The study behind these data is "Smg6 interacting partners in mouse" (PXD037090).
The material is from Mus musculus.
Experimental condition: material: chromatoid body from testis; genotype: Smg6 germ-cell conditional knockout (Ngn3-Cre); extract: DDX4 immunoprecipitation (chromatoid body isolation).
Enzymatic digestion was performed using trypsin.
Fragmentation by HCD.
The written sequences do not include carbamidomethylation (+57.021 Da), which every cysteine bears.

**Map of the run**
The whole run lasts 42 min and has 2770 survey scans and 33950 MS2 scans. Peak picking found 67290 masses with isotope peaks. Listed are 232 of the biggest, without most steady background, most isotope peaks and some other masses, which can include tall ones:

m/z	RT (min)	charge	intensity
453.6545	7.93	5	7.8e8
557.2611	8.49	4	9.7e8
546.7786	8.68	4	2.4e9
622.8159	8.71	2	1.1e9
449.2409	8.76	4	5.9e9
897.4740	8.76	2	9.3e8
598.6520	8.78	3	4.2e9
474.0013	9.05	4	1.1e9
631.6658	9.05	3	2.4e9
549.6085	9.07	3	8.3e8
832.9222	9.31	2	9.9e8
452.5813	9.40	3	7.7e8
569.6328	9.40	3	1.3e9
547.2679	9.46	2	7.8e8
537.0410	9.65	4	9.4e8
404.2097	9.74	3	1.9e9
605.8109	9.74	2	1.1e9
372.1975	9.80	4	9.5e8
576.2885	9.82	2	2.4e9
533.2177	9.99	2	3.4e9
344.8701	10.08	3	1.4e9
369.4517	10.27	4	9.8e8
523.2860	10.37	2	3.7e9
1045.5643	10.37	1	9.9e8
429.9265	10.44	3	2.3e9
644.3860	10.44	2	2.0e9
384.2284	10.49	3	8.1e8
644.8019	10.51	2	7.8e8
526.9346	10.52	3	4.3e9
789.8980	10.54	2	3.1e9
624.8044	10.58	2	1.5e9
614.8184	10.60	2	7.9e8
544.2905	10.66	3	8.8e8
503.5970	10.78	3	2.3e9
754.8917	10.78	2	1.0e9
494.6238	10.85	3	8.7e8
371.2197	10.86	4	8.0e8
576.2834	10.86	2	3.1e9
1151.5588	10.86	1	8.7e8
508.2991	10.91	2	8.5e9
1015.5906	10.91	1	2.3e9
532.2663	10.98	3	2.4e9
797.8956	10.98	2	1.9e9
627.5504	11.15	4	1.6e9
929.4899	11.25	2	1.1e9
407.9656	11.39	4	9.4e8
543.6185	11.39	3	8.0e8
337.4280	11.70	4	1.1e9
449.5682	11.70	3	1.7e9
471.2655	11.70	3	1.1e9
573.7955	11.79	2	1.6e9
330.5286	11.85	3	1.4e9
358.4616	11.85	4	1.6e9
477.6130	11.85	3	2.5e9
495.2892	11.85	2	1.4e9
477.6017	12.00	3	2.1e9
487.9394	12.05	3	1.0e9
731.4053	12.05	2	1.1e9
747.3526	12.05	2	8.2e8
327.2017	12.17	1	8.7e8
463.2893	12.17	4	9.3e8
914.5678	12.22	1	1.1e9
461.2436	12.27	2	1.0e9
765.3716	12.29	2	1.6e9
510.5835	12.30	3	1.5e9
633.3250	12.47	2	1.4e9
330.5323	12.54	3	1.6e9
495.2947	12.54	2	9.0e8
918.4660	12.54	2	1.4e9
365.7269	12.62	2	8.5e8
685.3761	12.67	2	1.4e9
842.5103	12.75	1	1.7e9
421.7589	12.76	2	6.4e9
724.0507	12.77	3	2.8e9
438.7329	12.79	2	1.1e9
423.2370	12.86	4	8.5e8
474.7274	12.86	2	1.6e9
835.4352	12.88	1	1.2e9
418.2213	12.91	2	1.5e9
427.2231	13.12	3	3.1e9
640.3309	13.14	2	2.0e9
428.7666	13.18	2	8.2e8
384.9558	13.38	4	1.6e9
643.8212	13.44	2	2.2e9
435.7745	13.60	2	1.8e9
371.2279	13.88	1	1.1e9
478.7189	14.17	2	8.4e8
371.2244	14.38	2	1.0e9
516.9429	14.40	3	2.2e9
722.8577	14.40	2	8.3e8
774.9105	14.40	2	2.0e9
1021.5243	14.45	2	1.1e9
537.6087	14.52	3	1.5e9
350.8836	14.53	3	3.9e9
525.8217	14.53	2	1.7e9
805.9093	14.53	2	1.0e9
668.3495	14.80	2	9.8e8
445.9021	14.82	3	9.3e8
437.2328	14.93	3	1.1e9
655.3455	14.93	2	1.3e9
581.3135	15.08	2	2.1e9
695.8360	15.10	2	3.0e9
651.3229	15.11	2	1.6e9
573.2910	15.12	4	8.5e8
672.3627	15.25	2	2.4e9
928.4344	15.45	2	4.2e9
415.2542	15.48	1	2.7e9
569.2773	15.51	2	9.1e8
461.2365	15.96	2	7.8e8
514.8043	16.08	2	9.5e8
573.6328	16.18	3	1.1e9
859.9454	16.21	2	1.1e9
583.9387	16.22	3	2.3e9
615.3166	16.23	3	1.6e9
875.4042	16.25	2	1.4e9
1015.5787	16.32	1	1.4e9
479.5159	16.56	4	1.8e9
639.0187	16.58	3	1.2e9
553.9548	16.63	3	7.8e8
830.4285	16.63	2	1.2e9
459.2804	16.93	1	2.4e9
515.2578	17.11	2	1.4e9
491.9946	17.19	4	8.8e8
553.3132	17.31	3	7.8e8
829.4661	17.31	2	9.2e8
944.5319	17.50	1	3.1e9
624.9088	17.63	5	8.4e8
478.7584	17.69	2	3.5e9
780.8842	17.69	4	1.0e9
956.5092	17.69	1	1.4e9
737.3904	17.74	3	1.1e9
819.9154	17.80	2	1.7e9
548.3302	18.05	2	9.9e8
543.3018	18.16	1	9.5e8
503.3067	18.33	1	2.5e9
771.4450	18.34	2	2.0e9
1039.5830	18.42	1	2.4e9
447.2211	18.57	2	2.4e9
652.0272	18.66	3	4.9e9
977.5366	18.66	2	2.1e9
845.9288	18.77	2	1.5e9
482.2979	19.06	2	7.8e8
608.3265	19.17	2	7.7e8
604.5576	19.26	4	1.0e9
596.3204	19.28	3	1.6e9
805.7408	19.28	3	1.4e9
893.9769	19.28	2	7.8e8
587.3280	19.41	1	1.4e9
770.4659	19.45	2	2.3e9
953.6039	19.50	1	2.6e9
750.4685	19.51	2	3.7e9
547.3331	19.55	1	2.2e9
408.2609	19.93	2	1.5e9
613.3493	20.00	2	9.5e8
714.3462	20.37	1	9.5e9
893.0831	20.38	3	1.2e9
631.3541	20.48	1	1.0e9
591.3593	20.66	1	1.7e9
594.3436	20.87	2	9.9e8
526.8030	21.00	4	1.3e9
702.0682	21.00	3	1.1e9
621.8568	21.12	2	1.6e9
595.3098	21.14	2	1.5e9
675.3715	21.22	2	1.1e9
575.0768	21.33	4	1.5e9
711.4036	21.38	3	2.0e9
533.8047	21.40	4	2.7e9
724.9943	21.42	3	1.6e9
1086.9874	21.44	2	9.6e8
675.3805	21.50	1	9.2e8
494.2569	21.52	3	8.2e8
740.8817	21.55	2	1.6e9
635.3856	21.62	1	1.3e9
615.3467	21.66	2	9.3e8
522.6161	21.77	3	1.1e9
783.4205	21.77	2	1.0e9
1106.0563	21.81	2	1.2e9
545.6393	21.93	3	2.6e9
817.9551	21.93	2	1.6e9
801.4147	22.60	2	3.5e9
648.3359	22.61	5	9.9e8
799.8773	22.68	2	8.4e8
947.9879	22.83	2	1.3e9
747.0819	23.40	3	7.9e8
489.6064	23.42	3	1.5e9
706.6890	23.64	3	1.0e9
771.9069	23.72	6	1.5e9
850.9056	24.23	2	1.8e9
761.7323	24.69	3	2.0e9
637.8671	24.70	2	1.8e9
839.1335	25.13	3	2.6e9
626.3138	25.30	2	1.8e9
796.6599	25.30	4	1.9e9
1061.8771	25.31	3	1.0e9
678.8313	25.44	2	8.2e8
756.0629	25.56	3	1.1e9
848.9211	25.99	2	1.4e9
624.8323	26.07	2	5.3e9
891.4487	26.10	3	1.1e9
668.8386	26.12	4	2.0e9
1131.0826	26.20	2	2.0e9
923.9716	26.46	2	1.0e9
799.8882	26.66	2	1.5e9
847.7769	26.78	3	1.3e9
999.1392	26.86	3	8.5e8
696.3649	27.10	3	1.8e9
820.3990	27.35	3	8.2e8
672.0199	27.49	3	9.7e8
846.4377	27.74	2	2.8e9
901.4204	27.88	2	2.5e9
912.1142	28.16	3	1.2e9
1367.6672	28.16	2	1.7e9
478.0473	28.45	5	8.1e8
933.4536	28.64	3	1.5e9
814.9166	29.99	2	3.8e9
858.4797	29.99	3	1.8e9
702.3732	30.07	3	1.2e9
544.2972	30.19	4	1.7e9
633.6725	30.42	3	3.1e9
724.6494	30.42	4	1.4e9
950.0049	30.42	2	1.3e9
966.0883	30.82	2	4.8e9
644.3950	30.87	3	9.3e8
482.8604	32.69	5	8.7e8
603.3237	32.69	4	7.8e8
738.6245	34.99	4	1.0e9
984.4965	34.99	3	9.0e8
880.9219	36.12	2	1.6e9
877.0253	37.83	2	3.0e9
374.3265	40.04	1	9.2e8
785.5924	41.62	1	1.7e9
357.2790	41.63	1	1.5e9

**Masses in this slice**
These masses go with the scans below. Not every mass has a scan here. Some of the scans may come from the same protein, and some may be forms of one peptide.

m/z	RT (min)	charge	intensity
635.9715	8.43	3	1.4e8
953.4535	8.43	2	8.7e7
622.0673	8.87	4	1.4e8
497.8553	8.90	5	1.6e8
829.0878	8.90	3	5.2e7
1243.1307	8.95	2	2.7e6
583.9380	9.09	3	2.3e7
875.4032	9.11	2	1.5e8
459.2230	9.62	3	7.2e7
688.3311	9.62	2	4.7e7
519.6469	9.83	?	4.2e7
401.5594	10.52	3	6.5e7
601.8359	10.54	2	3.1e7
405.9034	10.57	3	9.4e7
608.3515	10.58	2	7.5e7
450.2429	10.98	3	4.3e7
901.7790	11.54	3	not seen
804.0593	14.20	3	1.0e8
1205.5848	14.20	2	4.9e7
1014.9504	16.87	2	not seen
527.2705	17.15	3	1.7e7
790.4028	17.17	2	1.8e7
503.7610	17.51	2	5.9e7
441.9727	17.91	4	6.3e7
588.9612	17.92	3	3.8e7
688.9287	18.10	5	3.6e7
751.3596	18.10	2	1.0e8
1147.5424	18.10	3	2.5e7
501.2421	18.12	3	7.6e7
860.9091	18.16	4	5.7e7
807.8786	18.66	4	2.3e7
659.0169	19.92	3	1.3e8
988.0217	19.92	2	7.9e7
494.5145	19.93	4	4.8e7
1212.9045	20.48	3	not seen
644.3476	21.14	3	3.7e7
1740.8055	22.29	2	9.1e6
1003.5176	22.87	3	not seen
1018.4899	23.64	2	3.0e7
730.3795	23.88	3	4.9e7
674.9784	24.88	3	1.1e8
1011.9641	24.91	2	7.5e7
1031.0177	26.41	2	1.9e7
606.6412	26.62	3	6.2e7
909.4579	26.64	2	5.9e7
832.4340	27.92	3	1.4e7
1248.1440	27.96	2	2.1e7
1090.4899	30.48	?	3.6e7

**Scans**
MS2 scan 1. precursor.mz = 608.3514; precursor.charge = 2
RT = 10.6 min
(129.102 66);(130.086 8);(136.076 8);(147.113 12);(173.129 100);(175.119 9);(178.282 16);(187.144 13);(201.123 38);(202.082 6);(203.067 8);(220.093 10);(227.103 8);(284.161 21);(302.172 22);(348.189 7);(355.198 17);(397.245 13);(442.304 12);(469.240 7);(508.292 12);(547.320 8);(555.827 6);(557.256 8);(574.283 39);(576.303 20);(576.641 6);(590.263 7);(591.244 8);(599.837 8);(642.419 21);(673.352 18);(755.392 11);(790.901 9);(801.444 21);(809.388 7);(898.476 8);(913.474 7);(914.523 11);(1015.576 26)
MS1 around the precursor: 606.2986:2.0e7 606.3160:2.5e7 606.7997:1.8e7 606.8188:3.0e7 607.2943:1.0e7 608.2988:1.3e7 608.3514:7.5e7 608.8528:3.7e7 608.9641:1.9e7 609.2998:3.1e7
Call: TVTIKVPEKNS - confident, 99%
From: Aldehyde dehydrogenase X, mitochondrial (Aldh1b1, Q9CZS1)
Peak annotations: 173.129 [a2], 201.123 [b2], 202.082 [y2-H2O], 203.067 [y2-NH3], 220.093 [y2], 227.103 [PE internal], 284.161 [b3-H2O], 302.172 [b3], 348.189 [y3], 355.198 [PEK internal], 397.245 [b4-H2O], 442.304 [VTIK internal], 469.240 [PEKN internal], 508.292 [y9++], 547.320 [b10-NH3++], 555.827 [b10++], 557.256 [y5-NH3], 574.283 [y5], 599.837 [p-NH3++], 642.419 [b6], 673.352 [y6], 801.444 [y7], 914.523 [y8], 1015.576 [y9]

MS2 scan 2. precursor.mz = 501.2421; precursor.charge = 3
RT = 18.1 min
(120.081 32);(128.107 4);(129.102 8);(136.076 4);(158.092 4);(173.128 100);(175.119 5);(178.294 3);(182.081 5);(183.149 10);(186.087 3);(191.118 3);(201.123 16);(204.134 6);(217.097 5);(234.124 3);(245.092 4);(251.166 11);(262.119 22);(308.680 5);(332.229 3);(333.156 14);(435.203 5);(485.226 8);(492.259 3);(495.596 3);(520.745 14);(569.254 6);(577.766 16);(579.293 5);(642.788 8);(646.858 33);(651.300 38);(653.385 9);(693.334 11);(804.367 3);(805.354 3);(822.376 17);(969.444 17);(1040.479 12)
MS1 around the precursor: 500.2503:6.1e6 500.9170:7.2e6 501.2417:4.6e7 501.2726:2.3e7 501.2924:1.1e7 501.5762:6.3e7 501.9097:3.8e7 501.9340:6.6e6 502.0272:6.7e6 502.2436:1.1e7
Call: SIFNAFENSCKGK - confident, 99%
From: Tudor domain-containing protein 6 (Tdrd6, P61407)
Peak annotations: 120.081 [Imm-F], 129.102 [y1-H2O], 158.092 [NA-CO internal], 173.128 [a2], 186.087 [NA internal], 201.123 [b2], 204.134 [y2], 234.124 [FN-CO internal], 262.119 [FN internal], 332.229 [y3], 333.156 [FNA internal], 485.226 [y8++], 492.259 [y4], 520.745 [y9++], 569.254 [y10-NH3++], 577.766 [y10++], 579.293 [y5], 642.788 [y11-NH3++], 651.300 [y11++], 693.334 [y6], 804.367 [y7-H2O], 805.354 [y7-NH3], 822.376 [y7], 969.444 [y8], 1040.479 [y9]

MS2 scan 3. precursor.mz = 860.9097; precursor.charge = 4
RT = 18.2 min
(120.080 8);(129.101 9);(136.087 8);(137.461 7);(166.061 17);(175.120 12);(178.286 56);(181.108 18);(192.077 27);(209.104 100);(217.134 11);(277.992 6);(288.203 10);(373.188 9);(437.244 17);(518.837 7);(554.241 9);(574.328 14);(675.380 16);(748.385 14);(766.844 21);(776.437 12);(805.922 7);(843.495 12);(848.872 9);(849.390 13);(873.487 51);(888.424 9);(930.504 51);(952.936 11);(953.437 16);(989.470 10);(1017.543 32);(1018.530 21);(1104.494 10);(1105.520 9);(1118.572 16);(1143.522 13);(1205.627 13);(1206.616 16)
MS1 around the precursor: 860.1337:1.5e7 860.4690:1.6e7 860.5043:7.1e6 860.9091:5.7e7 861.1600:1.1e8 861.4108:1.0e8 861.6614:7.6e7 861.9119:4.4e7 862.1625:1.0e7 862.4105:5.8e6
Call: AHPFQNMSSTIHPSHTMPSFSTSGPTTSQAIR - fairly confident, 90%
From: Polyadenylate-binding protein (Pabpc6, Q9D4E6)
Peak annotations: 120.080 [Imm-F], 175.120 [y1], 181.108 [a2], 209.104 [b2], 288.203 [y2], 373.188 [PFQ internal], 437.244 [y8++], 554.241 [PSHTM internal], 574.328 [y5], 675.380 [y6], 776.437 [y7], 873.487 [y8], 930.504 [y9], 952.936 [b17++], 953.437 [b17++ iso1], 1017.543 [y10], 1105.520 [y21-NH3++], 1118.572 [y11], 1205.627 [y12]

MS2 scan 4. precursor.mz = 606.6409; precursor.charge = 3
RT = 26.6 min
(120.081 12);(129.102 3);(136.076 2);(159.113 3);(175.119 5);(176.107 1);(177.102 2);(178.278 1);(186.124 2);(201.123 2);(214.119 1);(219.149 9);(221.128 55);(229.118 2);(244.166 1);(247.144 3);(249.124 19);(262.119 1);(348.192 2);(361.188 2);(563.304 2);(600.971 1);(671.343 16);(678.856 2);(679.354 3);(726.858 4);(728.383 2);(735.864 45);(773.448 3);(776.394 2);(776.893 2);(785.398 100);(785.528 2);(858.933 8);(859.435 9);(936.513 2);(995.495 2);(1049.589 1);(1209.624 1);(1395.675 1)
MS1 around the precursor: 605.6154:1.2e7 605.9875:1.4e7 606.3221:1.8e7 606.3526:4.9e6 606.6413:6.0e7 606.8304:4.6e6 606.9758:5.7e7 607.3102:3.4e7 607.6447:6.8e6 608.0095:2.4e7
Call: TFVEESIYREFLER - fairly confident, 90%
From: Aldehyde dehydrogenase X, mitochondrial (Aldh1b1, Q9CZS1)
Peak annotations: 120.081 [Imm-F], 136.076 [Imm-Y], 175.119 [y1], 201.123 [SI internal], 219.149 [FV-CO internal], 221.128 [a2], 229.118 [VE internal], 247.144 [FV internal], 249.124 [b2], 348.192 [b3], 563.304 [y8++], 671.343 [y10++], 726.858 [y11-H2O++], 735.864 [y11++], 776.394 [y12-H2O++], 776.893 [y12-NH3++], 785.398 [y12++], 858.933 [y13++], 859.435 [y13++ iso1], 995.495 [y7-NH3]

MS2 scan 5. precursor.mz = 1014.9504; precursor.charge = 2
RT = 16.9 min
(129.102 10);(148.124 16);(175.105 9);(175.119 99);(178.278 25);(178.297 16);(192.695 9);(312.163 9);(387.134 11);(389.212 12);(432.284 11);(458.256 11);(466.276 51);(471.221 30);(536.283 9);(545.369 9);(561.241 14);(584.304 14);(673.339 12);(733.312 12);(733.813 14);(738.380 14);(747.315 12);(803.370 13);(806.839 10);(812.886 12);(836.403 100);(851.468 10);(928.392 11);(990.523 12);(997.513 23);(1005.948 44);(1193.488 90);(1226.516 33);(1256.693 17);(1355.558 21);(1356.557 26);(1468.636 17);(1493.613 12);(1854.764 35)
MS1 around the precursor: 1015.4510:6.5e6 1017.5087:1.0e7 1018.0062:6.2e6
Call: MGSERLEGSMDYHFVDR - confident, 99%
From: Tudor domain-containing protein 6 (Tdrd6, P61407)
Peak annotations: 175.119 [y1], 387.134 [b4-H2O], 389.212 [y3], 536.283 [y4], 561.241 [b5], 673.339 [y5], 747.315 [b13++], 803.370 [b7], 812.886 [y13++], 836.403 [y6], 1005.948 [p-H2O++], 1193.488 [b11], 1226.516 [y10], 1355.558 [y11], 1356.557 [b12], 1468.636 [y12], 1493.613 [b13], 1854.764 [b16]

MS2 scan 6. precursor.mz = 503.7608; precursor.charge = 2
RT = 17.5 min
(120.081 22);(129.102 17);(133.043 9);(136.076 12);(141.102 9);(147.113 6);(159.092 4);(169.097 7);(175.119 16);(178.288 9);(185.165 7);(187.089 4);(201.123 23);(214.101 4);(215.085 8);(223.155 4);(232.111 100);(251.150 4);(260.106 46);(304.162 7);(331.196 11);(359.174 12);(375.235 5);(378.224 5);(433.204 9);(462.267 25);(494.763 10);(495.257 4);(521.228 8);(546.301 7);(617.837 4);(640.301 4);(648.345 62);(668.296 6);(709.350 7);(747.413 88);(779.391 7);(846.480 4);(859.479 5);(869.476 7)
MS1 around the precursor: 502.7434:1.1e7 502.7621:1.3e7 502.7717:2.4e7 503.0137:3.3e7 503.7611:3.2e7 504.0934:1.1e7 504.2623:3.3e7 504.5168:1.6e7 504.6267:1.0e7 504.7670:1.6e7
Call: CVVWSSLR - confident, 99%
From: Tudor domain-containing protein 6 (Tdrd6, P61407)
Peak annotations: 133.043 [a1], 159.092 [Imm-W], 175.119 [y1], 201.123 [SL internal], 232.111 [a2], 260.106 [b2], 359.174 [b3], 375.235 [y3], 462.267 [y4], 648.345 [y5], 747.413 [y6], 846.480 [y7]

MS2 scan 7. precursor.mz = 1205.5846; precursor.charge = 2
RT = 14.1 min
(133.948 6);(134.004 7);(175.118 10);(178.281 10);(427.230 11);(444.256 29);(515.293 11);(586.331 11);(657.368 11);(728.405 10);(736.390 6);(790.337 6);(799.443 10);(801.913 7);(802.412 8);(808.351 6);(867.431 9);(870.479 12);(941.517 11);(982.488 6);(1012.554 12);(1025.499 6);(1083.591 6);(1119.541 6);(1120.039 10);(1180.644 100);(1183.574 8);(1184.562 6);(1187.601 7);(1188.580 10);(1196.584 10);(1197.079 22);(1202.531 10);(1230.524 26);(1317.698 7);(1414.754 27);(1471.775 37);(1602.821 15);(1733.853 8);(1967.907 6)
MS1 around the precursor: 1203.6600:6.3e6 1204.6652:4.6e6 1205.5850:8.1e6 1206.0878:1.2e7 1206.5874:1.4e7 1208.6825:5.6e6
Call: TASTSTQMMGPHPAAAAAAAAAPATR - confident, 99%
From: Polyadenylate-binding protein (Pabpc6, Q9D4E6)
Peak annotations: 175.118 [y1], 427.230 [y4-NH3], 444.256 [y4], 515.293 [y5], 586.331 [y6], 657.368 [y7], 728.405 [y8], 736.390 [y17++], 790.337 [b8-H2O], 799.443 [y9], 801.913 [y18++], 802.412 [y18++ iso1], 808.351 [b8], 867.431 [y19++], 870.479 [y10], 941.517 [y11], 1012.554 [y12], 1025.499 [y22++], 1083.591 [y13], 1119.541 [y24++], 1120.039 [y24++ iso1], 1180.644 [y14], 1196.584 [p-H2O++], 1197.079 [p-NH3++], 1202.531 [a12], 1230.524 [b12], 1317.698 [y15], 1414.754 [y16], 1471.775 [y17], 1602.821 [y18], 1733.853 [y19]

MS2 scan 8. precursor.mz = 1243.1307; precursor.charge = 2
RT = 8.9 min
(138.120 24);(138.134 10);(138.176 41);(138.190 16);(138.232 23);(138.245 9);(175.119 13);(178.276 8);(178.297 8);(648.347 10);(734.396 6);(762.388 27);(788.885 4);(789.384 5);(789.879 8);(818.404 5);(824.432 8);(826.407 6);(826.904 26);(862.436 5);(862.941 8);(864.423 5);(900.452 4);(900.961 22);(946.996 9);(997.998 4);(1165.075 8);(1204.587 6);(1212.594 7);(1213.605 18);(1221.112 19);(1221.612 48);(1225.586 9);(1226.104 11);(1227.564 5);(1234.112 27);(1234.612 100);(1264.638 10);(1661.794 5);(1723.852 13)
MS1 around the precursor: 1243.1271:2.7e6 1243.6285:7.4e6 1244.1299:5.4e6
Call: YTAGVRNPPQHPNTQPHVSTQR - fairly confident, 90%
From: Polyadenylate-binding protein (Pabpc6, Q9D4E6)
Peak annotations: 175.119 [y1], 648.347 [b6], 734.396 [a7], 762.388 [b7], 824.432 [y7], 862.436 [y15++], 862.941 [y15++ iso1], 997.998 [b18++], 1204.587 [b11-NH3], 1221.612 [b11], 1234.112 [p-H2O++], 1234.612 [p-NH3++], 1264.638 [y11], 1661.794 [b15], 1723.852 [y15]

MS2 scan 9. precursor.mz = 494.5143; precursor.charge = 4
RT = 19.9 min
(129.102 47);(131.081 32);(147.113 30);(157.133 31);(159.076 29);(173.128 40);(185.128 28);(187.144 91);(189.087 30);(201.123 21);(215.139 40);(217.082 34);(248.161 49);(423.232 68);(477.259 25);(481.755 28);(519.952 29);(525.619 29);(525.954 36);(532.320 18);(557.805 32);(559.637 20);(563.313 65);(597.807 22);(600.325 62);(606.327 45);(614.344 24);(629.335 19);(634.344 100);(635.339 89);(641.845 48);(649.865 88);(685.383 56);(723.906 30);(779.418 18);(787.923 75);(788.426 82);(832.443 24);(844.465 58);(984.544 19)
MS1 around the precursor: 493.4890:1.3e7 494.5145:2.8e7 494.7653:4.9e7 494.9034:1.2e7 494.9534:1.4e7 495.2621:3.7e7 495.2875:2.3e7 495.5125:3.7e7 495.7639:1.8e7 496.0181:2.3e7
Call: ASELSERLEKDLNIETK - fairly confident, 90%
From: Tudor domain-containing protein 6 (Tdrd6, P61407)
Peak annotations: 129.102 [y1-H2O], 131.081 [a2], 147.113 [y1], 159.076 [b2], 248.161 [y2], 525.619 [y13+++], 525.954 [y13+++ iso1], 563.313 [y14+++], 606.327 [y15+++], 635.339 [y16+++], 779.418 [y13-NH3++], 787.923 [y13++], 788.426 [y13++ iso1], 832.443 [y7], 844.465 [y14++]

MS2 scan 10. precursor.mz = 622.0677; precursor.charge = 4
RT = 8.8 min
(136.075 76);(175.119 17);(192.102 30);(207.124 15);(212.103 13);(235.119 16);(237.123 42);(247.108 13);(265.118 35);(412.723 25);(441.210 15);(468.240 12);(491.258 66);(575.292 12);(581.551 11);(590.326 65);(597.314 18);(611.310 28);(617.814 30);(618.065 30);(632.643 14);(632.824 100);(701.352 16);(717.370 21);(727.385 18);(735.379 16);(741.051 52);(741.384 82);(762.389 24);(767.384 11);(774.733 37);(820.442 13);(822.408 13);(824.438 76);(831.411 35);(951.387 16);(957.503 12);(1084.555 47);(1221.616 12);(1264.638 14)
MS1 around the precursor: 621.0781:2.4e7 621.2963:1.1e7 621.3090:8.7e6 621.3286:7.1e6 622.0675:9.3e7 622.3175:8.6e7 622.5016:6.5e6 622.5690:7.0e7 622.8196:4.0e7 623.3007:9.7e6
Same neutral mass as scan 8, at another charge and at about the same time. The peaks in common include scan 8's b7, b11, y1, y7 and y11.
Call: YTAGVRNPPQHPNTQPHVSTQR - confident, 99%
From: Polyadenylate-binding protein (Pabpc6, Q9D4E6)
Peak annotations: 136.075 [Imm-Y], 175.119 [y1], 207.124 [HP-CO internal], 212.103 [NP internal], 235.119 [HP internal], 237.123 [a2], 247.108 [b2-H2O], 265.118 [b2], 412.723 [y7++], 441.210 [PNTQ internal], 468.240 [y8-NH3++], 491.258 [y4], 575.292 [y15+++], 590.326 [y5], 611.310 [b11++], 617.814 [p-NH3++++], 618.065 [p-NH3++++ iso1], 632.643 [b17+++], 632.824 [y11++], 701.352 [y12++], 717.370 [y19+++], 727.385 [y6], 741.051 [y20+++], 741.384 [y20+++ iso1], 762.389 [b7], 767.384 [b14++], 774.733 [y21+++], 822.408 [b15-H2O++], 824.438 [y7], 831.411 [b15++], 1084.555 [b10], 1221.616 [b11], 1264.638 [y11]

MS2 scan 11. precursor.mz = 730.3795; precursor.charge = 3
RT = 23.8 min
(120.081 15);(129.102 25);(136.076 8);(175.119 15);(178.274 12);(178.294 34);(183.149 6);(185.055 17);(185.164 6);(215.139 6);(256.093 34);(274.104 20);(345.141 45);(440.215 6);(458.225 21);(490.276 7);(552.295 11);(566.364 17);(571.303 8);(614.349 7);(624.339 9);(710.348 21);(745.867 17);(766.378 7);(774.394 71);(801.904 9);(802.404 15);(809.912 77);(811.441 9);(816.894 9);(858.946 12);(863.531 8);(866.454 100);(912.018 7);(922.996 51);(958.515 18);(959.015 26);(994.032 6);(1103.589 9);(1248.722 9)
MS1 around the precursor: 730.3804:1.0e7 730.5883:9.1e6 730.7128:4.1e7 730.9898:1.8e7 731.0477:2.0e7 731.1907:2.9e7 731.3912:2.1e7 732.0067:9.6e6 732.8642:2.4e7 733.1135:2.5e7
Call: DSAALLAPLFSEEEAREGRK - fairly confident, 90%
From: Tudor domain-containing protein 6 (Tdrd6, P61407)
Peak annotations: 120.081 [Imm-F], 129.102 [y1-H2O], 185.055 [b2-H2O], 256.093 [b3-H2O], 274.104 [b3], 345.141 [b4], 440.215 [b5-H2O], 458.225 [b5], 571.303 [b6], 624.339 [b7-H2O], 774.394 [y13++], 809.912 [y14++], 866.454 [y15++], 922.996 [y16++], 958.515 [y17++], 959.015 [y17++ iso1], 994.032 [y18++]

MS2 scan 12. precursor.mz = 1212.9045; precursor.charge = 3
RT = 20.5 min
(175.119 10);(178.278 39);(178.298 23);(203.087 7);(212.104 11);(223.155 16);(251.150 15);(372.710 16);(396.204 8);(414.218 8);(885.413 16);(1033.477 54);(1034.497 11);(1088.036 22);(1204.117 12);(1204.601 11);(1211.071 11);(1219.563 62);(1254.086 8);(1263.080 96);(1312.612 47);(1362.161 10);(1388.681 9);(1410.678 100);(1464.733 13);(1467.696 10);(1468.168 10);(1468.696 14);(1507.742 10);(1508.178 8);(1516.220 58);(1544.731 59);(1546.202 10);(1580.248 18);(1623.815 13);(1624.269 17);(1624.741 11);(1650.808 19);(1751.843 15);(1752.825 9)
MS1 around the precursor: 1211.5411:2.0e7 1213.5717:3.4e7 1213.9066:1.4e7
Call: MASTSAGPNPVVSPFQPAQGPSGYCMTATPTQSRR - fairly confident, 90%
From: Polyadenylate-binding protein (Pabpc6, Q9D4E6)
Peak annotations: 175.119 [y1], 203.087 [b2], 212.104 [PN internal], 372.710 [y6++], 885.413 [y16++], 1033.477 [y19++], 1219.563 [y22++], 1254.086 [y23-H2O++], 1263.080 [y23++], 1312.612 [y24++], 1362.161 [y25++], 1410.678 [y26++], 1467.696 [y27++], 1516.220 [y28++], 1544.731 [y29++], 1580.248 [y30++], 1650.808 [b17-H2O]

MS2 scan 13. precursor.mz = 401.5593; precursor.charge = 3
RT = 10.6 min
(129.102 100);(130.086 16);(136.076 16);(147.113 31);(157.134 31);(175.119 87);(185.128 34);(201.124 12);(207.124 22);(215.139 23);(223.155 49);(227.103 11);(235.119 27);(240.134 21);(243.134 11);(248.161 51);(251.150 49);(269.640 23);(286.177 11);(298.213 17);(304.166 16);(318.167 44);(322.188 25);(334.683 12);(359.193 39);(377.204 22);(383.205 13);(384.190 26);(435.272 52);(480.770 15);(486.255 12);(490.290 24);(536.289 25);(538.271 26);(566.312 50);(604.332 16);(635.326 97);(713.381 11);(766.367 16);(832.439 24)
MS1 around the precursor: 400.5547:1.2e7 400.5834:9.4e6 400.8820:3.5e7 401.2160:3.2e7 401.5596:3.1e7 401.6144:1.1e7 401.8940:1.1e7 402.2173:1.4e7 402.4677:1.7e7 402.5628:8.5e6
Relative to scan 9, this peptide measures about 772.37 Da lighter. The peaks in common include scan 9's y1, y2 and y7.
Call: LEKDLNIETK - confident, 99%
From: Tudor domain-containing protein 6 (Tdrd6, P61407)
Peak annotations: 129.102 [y1-H2O], 130.086 [y1-NH3], 147.113 [y1], 215.139 [a2], 235.119 [b4-NH3++], 243.134 [b2], 248.161 [y2], 359.193 [y3-H2O], 377.204 [y3], 480.770 [y8++], 486.255 [b4], 490.290 [y4], 536.289 [y9-H2O++], 604.332 [y5], 713.381 [b6], 832.439 [y7]
Likely co-fragmented peptide: HLALMPHPER (3+), giving 175.119 [y1], 251.150 [b2], 322.188 [b3], 435.272 [b4], 538.271 [y4], 566.312 [b5], 635.326 [y5], 766.367 [y6]

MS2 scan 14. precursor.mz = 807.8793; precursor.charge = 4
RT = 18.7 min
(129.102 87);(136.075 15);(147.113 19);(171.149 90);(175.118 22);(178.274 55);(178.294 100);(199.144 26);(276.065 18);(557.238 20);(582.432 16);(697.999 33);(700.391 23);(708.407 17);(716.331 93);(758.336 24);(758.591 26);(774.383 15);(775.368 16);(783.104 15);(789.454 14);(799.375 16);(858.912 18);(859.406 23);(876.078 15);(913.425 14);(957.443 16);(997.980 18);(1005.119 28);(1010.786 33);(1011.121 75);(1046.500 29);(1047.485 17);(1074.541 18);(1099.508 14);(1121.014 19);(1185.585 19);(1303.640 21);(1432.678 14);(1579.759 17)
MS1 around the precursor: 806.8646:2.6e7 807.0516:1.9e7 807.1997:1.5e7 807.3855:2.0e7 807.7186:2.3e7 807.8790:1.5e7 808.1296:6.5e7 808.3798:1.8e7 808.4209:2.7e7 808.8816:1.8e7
Call: VVCDENGSKGYGFVHFETQEEAERAIEK - fairly confident, 90%
From: Polyadenylate-binding protein (Pabpc6, Q9D4E6)
Peak annotations: 129.102 [y1-H2O], 136.075 [Imm-Y], 147.113 [y1], 171.149 [a2], 199.144 [b2], 783.104 [y27++++], 858.912 [y14++], 859.406 [y14++ iso1], 876.078 [y23+++], 957.443 [y25+++], 1010.786 [y26+++], 1011.121 [y26+++ iso1], 1074.541 [y9], 1185.585 [y10-NH3], 1303.640 [y11], 1432.678 [y12], 1579.759 [y13]

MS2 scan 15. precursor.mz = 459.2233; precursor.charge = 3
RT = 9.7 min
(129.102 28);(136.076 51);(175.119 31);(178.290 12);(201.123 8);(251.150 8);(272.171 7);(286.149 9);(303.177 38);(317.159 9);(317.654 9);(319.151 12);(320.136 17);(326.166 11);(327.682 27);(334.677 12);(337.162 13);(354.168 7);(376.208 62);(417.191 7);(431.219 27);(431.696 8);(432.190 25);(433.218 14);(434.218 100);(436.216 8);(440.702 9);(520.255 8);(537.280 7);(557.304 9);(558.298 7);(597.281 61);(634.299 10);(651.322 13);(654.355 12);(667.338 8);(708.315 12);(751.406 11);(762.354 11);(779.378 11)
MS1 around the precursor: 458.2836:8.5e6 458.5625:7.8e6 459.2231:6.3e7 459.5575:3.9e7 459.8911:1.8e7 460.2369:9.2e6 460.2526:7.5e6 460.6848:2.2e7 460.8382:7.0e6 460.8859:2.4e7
Call: QAHLSNQYMQR - confident, 99%
From: Polyadenylate-binding protein (Pabpc6, Q9D4E6)
Peak annotations: 136.076 [Imm-Y], 175.119 [y1], 201.123 [LS internal], 251.150 [HL internal], 286.149 [y2-NH3], 303.177 [y2], 317.159 [b6-H2O++], 317.654 [b6-NH3++], 319.151 [b3-H2O], 320.136 [b3-NH3], 326.166 [b6++], 337.162 [b3], 417.191 [y3-NH3], 433.218 [b4-NH3], 434.218 [y3], 520.255 [y8++], 537.280 [b5], 597.281 [y4], 634.299 [b6-NH3], 651.322 [b6], 708.315 [y5-NH3], 762.354 [b7-NH3], 779.378 [b7]

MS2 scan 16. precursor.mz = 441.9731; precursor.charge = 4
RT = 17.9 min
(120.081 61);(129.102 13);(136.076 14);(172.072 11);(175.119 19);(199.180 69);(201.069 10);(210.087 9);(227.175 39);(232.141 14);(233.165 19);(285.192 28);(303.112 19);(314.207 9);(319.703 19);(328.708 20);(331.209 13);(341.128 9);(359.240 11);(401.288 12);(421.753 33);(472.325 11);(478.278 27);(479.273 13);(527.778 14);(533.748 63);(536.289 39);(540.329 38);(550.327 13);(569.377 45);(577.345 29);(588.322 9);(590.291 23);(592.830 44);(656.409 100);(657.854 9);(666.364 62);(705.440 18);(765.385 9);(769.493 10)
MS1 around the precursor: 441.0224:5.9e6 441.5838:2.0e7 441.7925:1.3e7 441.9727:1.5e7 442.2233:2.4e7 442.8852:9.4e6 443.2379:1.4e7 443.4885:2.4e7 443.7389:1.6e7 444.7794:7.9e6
Call: MNGMFLNDHKVFVGR - confident, 99%
From: Polyadenylate-binding protein (Pabpc6, Q9D4E6)
Peak annotations: 120.081 [Imm-F], 172.072 [NG internal], 175.119 [y1], 232.141 [y2], 303.112 [b3], 331.209 [y3], 421.753 [y7++], 478.278 [y4], 527.778 [y9-NH3++], 536.289 [y9++], 577.345 [y5], 592.830 [y10++], 657.854 [y11-NH3++], 666.364 [y11++], 705.440 [y6]

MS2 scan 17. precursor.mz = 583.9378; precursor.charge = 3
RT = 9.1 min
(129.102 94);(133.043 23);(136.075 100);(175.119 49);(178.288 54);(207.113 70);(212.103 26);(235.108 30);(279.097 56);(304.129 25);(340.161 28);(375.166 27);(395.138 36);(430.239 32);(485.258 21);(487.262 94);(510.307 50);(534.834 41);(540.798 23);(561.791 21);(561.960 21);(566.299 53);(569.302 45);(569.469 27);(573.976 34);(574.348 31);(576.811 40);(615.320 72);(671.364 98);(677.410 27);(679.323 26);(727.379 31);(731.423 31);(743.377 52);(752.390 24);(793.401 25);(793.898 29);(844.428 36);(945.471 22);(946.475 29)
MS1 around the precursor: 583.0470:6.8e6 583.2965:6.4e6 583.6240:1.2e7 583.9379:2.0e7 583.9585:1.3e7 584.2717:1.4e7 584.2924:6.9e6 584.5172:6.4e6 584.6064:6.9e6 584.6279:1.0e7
Call: AYCAPNQTTQQGPSAR - confident, 99%
From: Polyadenylate-binding protein (Pabpc6, Q9D4E6)
Peak annotations: 133.043 [Imm-C(cam)], 136.075 [Imm-Y], 175.119 [y1], 207.113 [a2], 235.108 [b2], 340.161 [PNQ internal], 395.138 [b3], 430.239 [y4], 487.262 [y5], 615.320 [y6], 743.377 [y7], 844.428 [y8], 945.471 [y9]

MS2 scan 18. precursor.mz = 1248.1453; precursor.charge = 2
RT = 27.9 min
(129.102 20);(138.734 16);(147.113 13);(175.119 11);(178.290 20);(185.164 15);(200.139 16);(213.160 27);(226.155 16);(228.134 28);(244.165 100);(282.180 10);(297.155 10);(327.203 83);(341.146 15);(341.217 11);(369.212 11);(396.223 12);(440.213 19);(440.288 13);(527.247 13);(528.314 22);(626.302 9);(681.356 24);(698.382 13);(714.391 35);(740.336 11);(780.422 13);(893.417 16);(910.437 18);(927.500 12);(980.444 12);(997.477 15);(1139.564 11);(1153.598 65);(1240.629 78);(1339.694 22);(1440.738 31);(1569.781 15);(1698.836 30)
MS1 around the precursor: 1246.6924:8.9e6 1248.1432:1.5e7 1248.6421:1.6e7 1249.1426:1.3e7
Call: VLNLSNGVEETVSPENVWNGIPK - confident, 99%
From: Tudor domain-containing protein 6 (Tdrd6, P61407)
Peak annotations: 129.102 [y1-H2O], 147.113 [y1], 185.164 [a2], 200.139 [LN-CO internal], 213.160 [b2], 226.155 [y2-H2O], 228.134 [LN internal], 244.165 [y2], 327.203 [b3], 341.146 [PEN internal], 341.217 [LNL internal], 440.213 [PENV internal], 440.288 [b4], 528.314 [y5], 681.356 [b7-NH3], 698.382 [b7], 714.391 [y6], 740.336 [PENVWN internal], 780.422 [b8-NH3], 927.500 [y8], 1139.564 [b11-NH3], 1153.598 [y10], 1240.629 [y11], 1339.694 [y12], 1440.738 [y13], 1569.781 [y14], 1698.836 [y15]

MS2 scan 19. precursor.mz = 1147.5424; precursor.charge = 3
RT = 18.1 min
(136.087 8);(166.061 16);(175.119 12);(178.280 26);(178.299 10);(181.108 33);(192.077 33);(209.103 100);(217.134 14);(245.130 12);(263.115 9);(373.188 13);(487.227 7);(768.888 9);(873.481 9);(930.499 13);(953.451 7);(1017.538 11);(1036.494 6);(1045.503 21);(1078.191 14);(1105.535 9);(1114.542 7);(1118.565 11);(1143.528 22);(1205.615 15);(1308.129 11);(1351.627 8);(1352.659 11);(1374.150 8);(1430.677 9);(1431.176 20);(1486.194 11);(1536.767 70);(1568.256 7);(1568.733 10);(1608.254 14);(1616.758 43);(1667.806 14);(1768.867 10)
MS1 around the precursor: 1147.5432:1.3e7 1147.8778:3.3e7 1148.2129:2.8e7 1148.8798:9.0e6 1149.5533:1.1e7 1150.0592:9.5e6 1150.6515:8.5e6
The same neutral mass as scan 3, in a different charge state and at about the same time. The peaks in common include scan 3's b2, y1, y8, y9, y10 and y12.
Call: AHPFQNMSSTIHPSHTMPSFSTSGPTTSQAIR - confident, 99%
From: Polyadenylate-binding protein (Pabpc6, Q9D4E6)
Peak annotations: 175.119 [y1], 181.108 [a2], 209.103 [b2], 217.134 [PF-CO internal], 245.130 [PF internal], 373.188 [PFQ internal], 487.227 [PFQN internal], 768.888 [y15++], 873.481 [y8], 930.499 [y9], 953.451 [y18++], 1017.538 [y10], 1036.494 [y20-H2O++], 1045.503 [y20++], 1205.615 [y12], 1308.129 [y25++], 1351.627 [b12], 1430.677 [y27++], 1431.176 [y27++ iso1], 1486.194 [y28-NH3++], 1536.767 [y15], 1568.256 [y29++], 1608.254 [y30-NH3++], 1616.758 [y30++], 1667.806 [y16], 1768.867 [y17]

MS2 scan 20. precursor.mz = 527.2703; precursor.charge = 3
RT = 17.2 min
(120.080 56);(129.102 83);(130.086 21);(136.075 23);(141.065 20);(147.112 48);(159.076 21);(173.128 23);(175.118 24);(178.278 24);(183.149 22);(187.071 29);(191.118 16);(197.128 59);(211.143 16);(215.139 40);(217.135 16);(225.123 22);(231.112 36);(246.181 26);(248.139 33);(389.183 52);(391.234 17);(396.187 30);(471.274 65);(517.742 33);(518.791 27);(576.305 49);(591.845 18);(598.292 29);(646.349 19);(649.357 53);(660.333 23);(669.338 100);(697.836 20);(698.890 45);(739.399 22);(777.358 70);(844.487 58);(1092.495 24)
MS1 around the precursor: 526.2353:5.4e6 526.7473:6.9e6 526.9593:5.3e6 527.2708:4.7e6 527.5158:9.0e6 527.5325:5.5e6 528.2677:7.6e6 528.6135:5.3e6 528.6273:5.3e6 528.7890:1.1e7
Call: ELGEDGLRAYTEVK - fairly confident, 90%
From: Aldehyde dehydrogenase X, mitochondrial (Aldh1b1, Q9CZS1)
Peak annotations: 129.102 [y1-H2O], 130.086 [y1-NH3], 136.075 [Imm-Y], 147.112 [y1], 215.139 [a2], 225.123 [b2-H2O], 246.181 [y2], 518.791 [y9++], 576.305 [y10++], 660.333 [y12-H2O++], 669.338 [y12++]

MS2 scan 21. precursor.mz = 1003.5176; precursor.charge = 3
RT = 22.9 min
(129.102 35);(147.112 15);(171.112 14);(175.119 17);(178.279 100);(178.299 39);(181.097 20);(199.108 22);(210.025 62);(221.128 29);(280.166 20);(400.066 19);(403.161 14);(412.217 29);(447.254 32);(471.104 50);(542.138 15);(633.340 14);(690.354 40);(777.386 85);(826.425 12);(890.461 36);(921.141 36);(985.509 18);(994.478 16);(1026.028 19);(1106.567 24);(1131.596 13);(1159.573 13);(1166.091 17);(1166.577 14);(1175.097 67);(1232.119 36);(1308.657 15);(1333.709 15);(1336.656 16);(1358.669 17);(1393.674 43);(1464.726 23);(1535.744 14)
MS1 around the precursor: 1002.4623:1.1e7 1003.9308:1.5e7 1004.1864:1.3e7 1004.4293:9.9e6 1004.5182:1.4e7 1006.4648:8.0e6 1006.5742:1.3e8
Call: TFPTVNPTTGEVIGHVAEGDRADVDLAVK - tentative, 60%
From: Aldehyde dehydrogenase X, mitochondrial (Aldh1b1, Q9CZS1), if the peptide is right
Peak annotations: 129.102 [y1-H2O], 147.112 [y1], 221.128 [a2], 826.425 [y16++], 1166.091 [y23-H2O++], 1166.577 [y23-NH3++], 1175.097 [y23++], 1232.119 [y24++], 1358.669 [y13]

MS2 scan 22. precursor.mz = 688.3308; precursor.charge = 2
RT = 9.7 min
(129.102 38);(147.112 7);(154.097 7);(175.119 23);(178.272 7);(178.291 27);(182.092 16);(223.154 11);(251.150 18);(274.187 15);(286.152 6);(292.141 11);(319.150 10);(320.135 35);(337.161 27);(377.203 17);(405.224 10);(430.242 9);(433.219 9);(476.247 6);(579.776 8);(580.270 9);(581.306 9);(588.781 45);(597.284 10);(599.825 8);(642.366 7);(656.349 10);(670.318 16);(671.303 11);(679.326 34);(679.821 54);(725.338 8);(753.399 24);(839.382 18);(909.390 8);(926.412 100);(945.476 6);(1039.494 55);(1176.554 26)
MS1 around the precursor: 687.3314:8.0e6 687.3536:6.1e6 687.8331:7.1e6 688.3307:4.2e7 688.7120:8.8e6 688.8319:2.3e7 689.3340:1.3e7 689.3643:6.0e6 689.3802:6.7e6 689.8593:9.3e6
Same neutral mass as scan 15, at another charge and at about the same time. Recurring here: that scan's b3, y1 and y4.
Call: QAHLSNQYMQR - confident, 99%
From: Polyadenylate-binding protein (Pabpc6, Q9D4E6)
Peak annotations: 175.119 [y1], 182.092 [b2-H2O], 223.154 [HL-CO internal], 251.150 [HL internal], 286.152 [y2-NH3], 319.150 [b3-H2O], 320.135 [b3-NH3], 337.161 [b3], 433.219 [b4-NH3], 579.776 [y9-H2O++], 580.270 [y9-NH3++], 588.781 [y9++], 597.284 [y4], 679.326 [p-H2O++], 679.821 [p-NH3++], 725.338 [y5], 839.382 [y6], 909.390 [y7-NH3], 926.412 [y7], 1039.494 [y8], 1176.554 [y9]

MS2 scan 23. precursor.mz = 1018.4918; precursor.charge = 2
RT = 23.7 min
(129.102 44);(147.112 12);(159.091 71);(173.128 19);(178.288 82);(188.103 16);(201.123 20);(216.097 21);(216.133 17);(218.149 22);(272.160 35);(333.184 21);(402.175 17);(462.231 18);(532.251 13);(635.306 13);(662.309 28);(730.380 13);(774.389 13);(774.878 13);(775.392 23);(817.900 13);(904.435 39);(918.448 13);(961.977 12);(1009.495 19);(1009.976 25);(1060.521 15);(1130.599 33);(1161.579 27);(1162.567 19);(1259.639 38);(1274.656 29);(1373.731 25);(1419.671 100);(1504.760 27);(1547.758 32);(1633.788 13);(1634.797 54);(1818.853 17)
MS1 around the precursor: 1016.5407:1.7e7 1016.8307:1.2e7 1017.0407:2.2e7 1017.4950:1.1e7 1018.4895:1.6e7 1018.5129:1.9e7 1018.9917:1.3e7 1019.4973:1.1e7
Call: NTWSKCEILELAEEGTR - confident, 99%
From: Tudor domain-containing protein 6 (Tdrd6, P61407)
Peak annotations: 159.091 [Imm-W], 188.103 [a2], 216.097 [b2], 216.133 [SK internal], 333.184 [y3], 402.175 [b3], 462.231 [y4], 662.309 [y6], 774.389 [y13++], 775.392 [y7], 817.900 [y14++], 904.435 [y8], 1009.495 [p-H2O++], 1009.976 [p-NH3++], 1130.599 [y10], 1259.639 [y11], 1419.671 [y12], 1547.758 [y13], 1634.797 [y14]

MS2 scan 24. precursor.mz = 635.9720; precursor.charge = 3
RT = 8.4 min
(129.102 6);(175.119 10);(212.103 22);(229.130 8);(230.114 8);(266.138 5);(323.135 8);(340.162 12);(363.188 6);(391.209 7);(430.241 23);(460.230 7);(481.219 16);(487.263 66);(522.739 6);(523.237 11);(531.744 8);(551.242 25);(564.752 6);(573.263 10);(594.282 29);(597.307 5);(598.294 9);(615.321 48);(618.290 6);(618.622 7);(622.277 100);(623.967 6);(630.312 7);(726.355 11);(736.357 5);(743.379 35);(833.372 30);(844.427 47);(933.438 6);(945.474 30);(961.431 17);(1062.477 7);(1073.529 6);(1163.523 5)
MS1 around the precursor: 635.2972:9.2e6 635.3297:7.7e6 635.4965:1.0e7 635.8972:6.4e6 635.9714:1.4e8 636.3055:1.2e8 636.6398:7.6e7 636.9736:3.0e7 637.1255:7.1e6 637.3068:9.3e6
Against scan 17, the neutral mass is about 156.10 Da heavier. Recurring here: that scan's y1, y4, y5, y6, y7, y8 and y9. Moved by the same mass: scan 17's b2 to 391.209 (b3 here), b3 to 551.242 (b4 here).
Call: RAYCAPNQTTQQGPSAR - confident, 99%
From: Polyadenylate-binding protein (Pabpc6, Q9D4E6)
Peak annotations: 175.119 [y1], 212.103 [PN internal], 229.130 [y2-NH3], 230.114 [QT internal], 340.162 [PNQ internal], 363.188 [y7-H2O++], 391.209 [b3], 430.241 [y4], 481.219 [b8++], 487.263 [y5], 522.739 [b9-H2O++], 531.744 [b9++], 551.242 [b4], 573.263 [b10-H2O++], 594.282 [a5], 597.307 [y6-H2O], 598.294 [y6-NH3], 615.321 [y6], 622.277 [b5], 726.355 [y7-NH3], 743.379 [y7], 833.372 [b7], 844.427 [y8], 933.438 [a8], 945.474 [y9], 961.431 [b8], 1062.477 [b9], 1073.529 [y10], 1163.523 [b10]

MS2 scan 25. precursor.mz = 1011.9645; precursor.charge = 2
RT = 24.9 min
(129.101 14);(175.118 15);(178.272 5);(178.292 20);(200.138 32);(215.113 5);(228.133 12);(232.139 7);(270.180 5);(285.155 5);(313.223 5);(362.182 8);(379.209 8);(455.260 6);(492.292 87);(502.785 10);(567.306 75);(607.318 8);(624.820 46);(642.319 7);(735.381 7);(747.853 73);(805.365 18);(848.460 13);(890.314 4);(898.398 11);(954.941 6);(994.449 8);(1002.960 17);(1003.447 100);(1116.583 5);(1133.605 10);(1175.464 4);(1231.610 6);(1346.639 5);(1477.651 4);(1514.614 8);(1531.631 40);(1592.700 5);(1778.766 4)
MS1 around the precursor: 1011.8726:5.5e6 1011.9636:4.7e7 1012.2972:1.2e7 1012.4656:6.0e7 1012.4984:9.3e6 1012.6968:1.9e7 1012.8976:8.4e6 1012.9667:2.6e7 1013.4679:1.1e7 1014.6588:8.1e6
Call: NLGEDMDDERLQDLFGR - confident, 99%
From: Polyadenylate-binding protein (Pabpc6, Q9D4E6)
Peak annotations: 175.118 [y1], 200.138 [a2], 215.113 [y2-NH3], 228.133 [b2], 232.139 [y2], 285.155 [b3], 362.182 [y3-NH3], 379.209 [y3], 492.292 [y4], 502.785 [y8++], 567.306 [y9++], 607.318 [y5], 624.820 [y10++], 735.381 [y6], 747.853 [y12++], 805.365 [y13++], 848.460 [y7], 890.314 [b8], 898.398 [y15++], 954.941 [y16++], 1002.960 [p-H2O++], 1003.447 [p-NH3++], 1116.583 [y9-NH3], 1133.605 [y9], 1175.464 [b10], 1231.610 [y10-NH3], 1346.639 [y11-NH3], 1514.614 [b13-NH3], 1531.631 [b13], 1592.700 [y13-NH3], 1778.766 [y15-NH3]

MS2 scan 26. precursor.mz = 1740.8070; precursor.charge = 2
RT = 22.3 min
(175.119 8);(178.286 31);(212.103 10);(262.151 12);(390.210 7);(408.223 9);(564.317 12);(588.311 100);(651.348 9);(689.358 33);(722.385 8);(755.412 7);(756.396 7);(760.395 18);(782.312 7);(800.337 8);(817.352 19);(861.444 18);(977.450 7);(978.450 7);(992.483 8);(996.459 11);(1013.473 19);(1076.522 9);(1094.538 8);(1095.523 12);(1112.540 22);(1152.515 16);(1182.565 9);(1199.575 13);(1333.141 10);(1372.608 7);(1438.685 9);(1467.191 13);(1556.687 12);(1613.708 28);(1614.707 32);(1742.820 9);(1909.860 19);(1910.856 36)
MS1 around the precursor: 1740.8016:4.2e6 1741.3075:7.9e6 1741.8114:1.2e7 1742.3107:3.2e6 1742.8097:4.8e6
Call: MASTSAGPNPVVSPFQPAQGPSGYCMTATPTQSR - confident, 99%
From: Polyadenylate-binding protein (Pabpc6, Q9D4E6)
Peak annotations: 175.119 [y1], 212.103 [PN internal], 262.151 [y2], 390.210 [y3], 408.223 [PNPV internal], 588.311 [y5], 689.358 [y6], 760.395 [y7], 817.352 [b9], 861.444 [y8], 992.483 [y9], 1013.473 [b11], 1094.538 [b12-H2O], 1095.523 [b12-NH3], 1112.540 [b12], 1152.515 [y10], 1199.575 [b13], 1372.608 [y12], 1556.687 [y14], 1613.708 [y15], 1614.707 [y15 iso1], 1909.860 [y18], 1910.856 [y18 iso1]

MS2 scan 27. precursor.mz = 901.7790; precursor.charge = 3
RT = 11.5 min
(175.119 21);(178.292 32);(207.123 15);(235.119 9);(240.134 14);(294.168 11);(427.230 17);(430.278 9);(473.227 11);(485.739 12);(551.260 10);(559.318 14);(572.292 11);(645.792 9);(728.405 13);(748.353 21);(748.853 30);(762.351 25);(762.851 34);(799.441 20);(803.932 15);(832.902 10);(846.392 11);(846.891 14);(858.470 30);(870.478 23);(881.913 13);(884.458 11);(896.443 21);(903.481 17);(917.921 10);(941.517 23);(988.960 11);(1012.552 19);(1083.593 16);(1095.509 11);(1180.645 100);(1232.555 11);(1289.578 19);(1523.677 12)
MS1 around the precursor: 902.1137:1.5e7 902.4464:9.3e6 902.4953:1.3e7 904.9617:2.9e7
Relative to scan 7, the neutral mass is about 293.16 Da heavier. Shared peaks include scan 7's y1, y8, y9, y10, y11, y12, y13 and y14. Moved by the same mass: scan 7's b12 to 1523.677 (b14 here).
Call: HRTASTSTQMMGPHPAAAAAAAAAPATR - fairly confident, 90%
From: Polyadenylate-binding protein (Pabpc6, Q9D4E6)
Peak annotations: 175.119 [y1], 207.123 [PH-CO internal], 235.119 [PH internal], 240.134 [PAA internal], 294.168 [b2], 427.230 [y4-NH3], 485.739 [b9++], 551.260 [b10++], 728.405 [y8], 762.351 [b14++], 762.851 [b14++ iso1], 799.441 [y9], 846.392 [b16++], 846.891 [b16++ iso1], 870.478 [y10], 881.913 [b17++], 941.517 [y11], 1012.552 [y12], 1083.593 [y13], 1180.645 [y14], 1232.555 [b11], 1289.578 [b12], 1523.677 [b14]

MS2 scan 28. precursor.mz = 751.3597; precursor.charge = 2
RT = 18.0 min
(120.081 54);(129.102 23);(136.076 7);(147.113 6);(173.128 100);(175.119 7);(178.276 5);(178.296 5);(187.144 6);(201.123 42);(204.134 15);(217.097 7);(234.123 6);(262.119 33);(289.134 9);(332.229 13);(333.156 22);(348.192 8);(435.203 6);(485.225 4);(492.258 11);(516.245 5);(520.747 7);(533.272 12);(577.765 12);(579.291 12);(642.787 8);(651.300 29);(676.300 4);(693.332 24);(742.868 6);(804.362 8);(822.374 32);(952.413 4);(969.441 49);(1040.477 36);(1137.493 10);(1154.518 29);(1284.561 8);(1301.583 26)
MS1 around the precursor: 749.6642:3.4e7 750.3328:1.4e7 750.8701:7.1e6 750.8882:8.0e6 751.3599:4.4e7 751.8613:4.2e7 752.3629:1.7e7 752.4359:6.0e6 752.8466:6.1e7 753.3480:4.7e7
The same neutral mass as scan 2, at another charge and at about the same time. Shared peaks include that scan's y6, y7, y8, y8++, y9, y9++, y10++ and y11++.
Call: SIFNAFENSCKGK - confident, 99%
From: Tudor domain-containing protein 6 (Tdrd6, P61407)
Peak annotations: 120.081 [Imm-F], 129.102 [y1-H2O], 147.113 [y1], 173.128 [a2], 201.123 [b2], 204.134 [y2], 234.123 [FN-CO internal], 262.119 [FN internal], 289.134 [CK internal], 332.229 [y3], 333.156 [FNA internal], 348.192 [b3], 485.225 [y8++], 492.258 [y4], 516.245 [b5-NH3], 520.747 [y9++], 533.272 [b5], 577.765 [y10++], 579.291 [y5], 642.787 [y11-NH3++], 651.300 [y11++], 676.300 [y6-NH3], 693.332 [y6], 804.362 [y7-H2O], 822.374 [y7], 952.413 [y8-NH3], 969.441 [y8], 1040.477 [y9], 1137.493 [y10-NH3], 1154.518 [y10], 1284.561 [y11-NH3], 1301.583 [y11]

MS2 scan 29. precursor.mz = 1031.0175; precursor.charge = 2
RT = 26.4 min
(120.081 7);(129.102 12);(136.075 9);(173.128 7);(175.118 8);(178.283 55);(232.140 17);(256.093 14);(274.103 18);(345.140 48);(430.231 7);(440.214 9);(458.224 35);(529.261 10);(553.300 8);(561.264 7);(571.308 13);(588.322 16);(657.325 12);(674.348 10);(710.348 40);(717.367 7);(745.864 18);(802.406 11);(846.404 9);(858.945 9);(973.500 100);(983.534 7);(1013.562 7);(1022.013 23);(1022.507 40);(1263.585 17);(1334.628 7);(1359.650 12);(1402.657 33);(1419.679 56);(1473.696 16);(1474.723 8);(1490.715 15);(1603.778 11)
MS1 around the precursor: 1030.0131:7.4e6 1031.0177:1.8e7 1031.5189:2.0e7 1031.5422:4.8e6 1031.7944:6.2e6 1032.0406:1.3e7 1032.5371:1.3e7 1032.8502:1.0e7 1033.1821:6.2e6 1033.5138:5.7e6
Compared with scan 11, this peptide measures about 128.10 Da lighter. The peaks in common include scan 11's b3, b4, b5 and b6. Moved by the same mass, divided by the ion's charge: that scan's y13++ to 710.348 (y12++ here), y14++ to 745.864 (y13++ here), y15++ to 802.406 (y14++ here), y16++ to 858.945 (y15++ here).
Call: DSAALLAPLFSEEEAREGR - confident, 99%
From: Tudor domain-containing protein 6 (Tdrd6, P61407)
Peak annotations: 120.081 [Imm-F], 175.118 [y1], 232.140 [y2], 256.093 [b3-H2O], 274.103 [b3], 345.140 [b4], 430.231 [a5], 440.214 [b5-H2O], 458.224 [b5], 553.300 [b6-H2O], 571.308 [b6], 588.322 [y5], 710.348 [y12++], 717.367 [y6], 745.864 [y13++], 802.406 [y14++], 846.404 [y7], 858.945 [y15++], 973.500 [y18++], 1022.013 [p-H2O++], 1022.507 [p-NH3++], 1402.657 [y12-NH3], 1419.679 [y12], 1473.696 [b14], 1490.715 [y13]

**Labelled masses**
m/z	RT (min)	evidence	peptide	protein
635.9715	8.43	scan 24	RAYCAPNQTTQQGPSAR	Pabpc6
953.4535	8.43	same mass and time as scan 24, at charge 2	RAYCAPNQTTQQGPSAR	Pabpc6
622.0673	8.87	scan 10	YTAGVRNPPQHPNTQPHVSTQR	Pabpc6
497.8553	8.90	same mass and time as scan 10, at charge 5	YTAGVRNPPQHPNTQPHVSTQR	Pabpc6
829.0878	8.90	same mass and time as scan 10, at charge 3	YTAGVRNPPQHPNTQPHVSTQR	Pabpc6
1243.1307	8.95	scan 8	YTAGVRNPPQHPNTQPHVSTQR	Pabpc6
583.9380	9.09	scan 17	AYCAPNQTTQQGPSAR	Pabpc6
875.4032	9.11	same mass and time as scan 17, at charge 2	AYCAPNQTTQQGPSAR	Pabpc6
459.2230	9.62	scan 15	QAHLSNQYMQR	Pabpc6
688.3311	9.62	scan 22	QAHLSNQYMQR	Pabpc6
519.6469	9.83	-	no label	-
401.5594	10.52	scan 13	LEKDLNIETK	Tdrd6
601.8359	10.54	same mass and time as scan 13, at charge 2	LEKDLNIETK	Tdrd6
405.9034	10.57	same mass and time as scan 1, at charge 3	TVTIKVPEKNS	Aldh1b1
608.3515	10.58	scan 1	TVTIKVPEKNS	Aldh1b1
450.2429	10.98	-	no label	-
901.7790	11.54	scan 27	HRTASTSTQMMGPHPAAAAAAAAAPATR	Pabpc6
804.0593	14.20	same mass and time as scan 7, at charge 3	TASTSTQMMGPHPAAAAAAAAAPATR	Pabpc6
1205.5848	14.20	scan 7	TASTSTQMMGPHPAAAAAAAAAPATR	Pabpc6
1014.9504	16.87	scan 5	MGSERLEGSMDYHFVDR	Tdrd6
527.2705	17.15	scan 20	ELGEDGLRAYTEVK	Aldh1b1
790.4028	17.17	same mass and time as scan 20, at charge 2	ELGEDGLRAYTEVK	Aldh1b1
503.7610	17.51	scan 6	CVVWSSLR	Tdrd6
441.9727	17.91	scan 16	MNGMFLNDHKVFVGR	Pabpc6
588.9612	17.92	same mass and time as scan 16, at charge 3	MNGMFLNDHKVFVGR	Pabpc6
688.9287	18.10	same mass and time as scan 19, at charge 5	AHPFQNMSSTIHPSHTMPSFSTSGPTTSQAIR	Pabpc6
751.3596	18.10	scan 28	SIFNAFENSCKGK	Tdrd6
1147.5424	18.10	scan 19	AHPFQNMSSTIHPSHTMPSFSTSGPTTSQAIR	Pabpc6
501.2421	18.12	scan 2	SIFNAFENSCKGK	Tdrd6
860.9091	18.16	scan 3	AHPFQNMSSTIHPSHTMPSFSTSGPTTSQAIR	Pabpc6
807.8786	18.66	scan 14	VVCDENGSKGYGFVHFETQEEAERAIEK	Pabpc6
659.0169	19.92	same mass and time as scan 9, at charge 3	ASELSERLEKDLNIETK	Tdrd6
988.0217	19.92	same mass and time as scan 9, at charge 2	ASELSERLEKDLNIETK	Tdrd6
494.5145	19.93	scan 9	ASELSERLEKDLNIETK	Tdrd6
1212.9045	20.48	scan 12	MASTSAGPNPVVSPFQPAQGPSGYCMTATPTQSRR	Pabpc6
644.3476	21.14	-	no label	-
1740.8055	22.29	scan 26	MASTSAGPNPVVSPFQPAQGPSGYCMTATPTQSR	Pabpc6
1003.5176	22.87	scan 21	TFPTVNPTTGEVIGHVAEGDRADVDLAVK (uncertain)	Aldh1b1, if the peptide is right
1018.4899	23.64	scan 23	NTWSKCEILELAEEGTR	Tdrd6
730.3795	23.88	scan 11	DSAALLAPLFSEEEAREGRK	Tdrd6
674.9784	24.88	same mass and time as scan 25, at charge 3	NLGEDMDDERLQDLFGR	Pabpc6
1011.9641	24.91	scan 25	NLGEDMDDERLQDLFGR	Pabpc6
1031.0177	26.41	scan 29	DSAALLAPLFSEEEAREGR	Tdrd6
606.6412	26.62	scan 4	TFVEESIYREFLER	Aldh1b1
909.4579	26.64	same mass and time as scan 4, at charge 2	TFVEESIYREFLER	Aldh1b1
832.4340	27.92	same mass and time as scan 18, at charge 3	VLNLSNGVEETVSPENVWNGIPK	Tdrd6
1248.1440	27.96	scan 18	VLNLSNGVEETVSPENVWNGIPK	Tdrd6
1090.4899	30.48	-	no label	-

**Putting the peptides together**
- Scans 1, 4 and 20: 3 peptides of Aldehyde dehydrogenase X, mitochondrial (Aldh1b1, Q9CZS1). These scans cover residues 327-340 and 495-519 of its 519 residues. Scan 21 may belong here too.
- Scans 2, 5, 6, 9, 11, 13, 18, 23, 28 and 29: 9 peptides of Tudor domain-containing protein 6 (Tdrd6, P61407). These scans cover residues 1750-1766, 1777-1806, 1991-2010 and 2034-2081 of its 2134 residues.
- Scans 3, 7, 8, 10, 12, 14, 15, 16, 17, 19, 22, 24, 25, 26 and 27: 12 peptides of Polyadenylate-binding protein (Pabpc6, Q9D4E6). These scans cover residues 130-172, 197-213, 385-446, 454-513 and 520-541 of its 643 residues.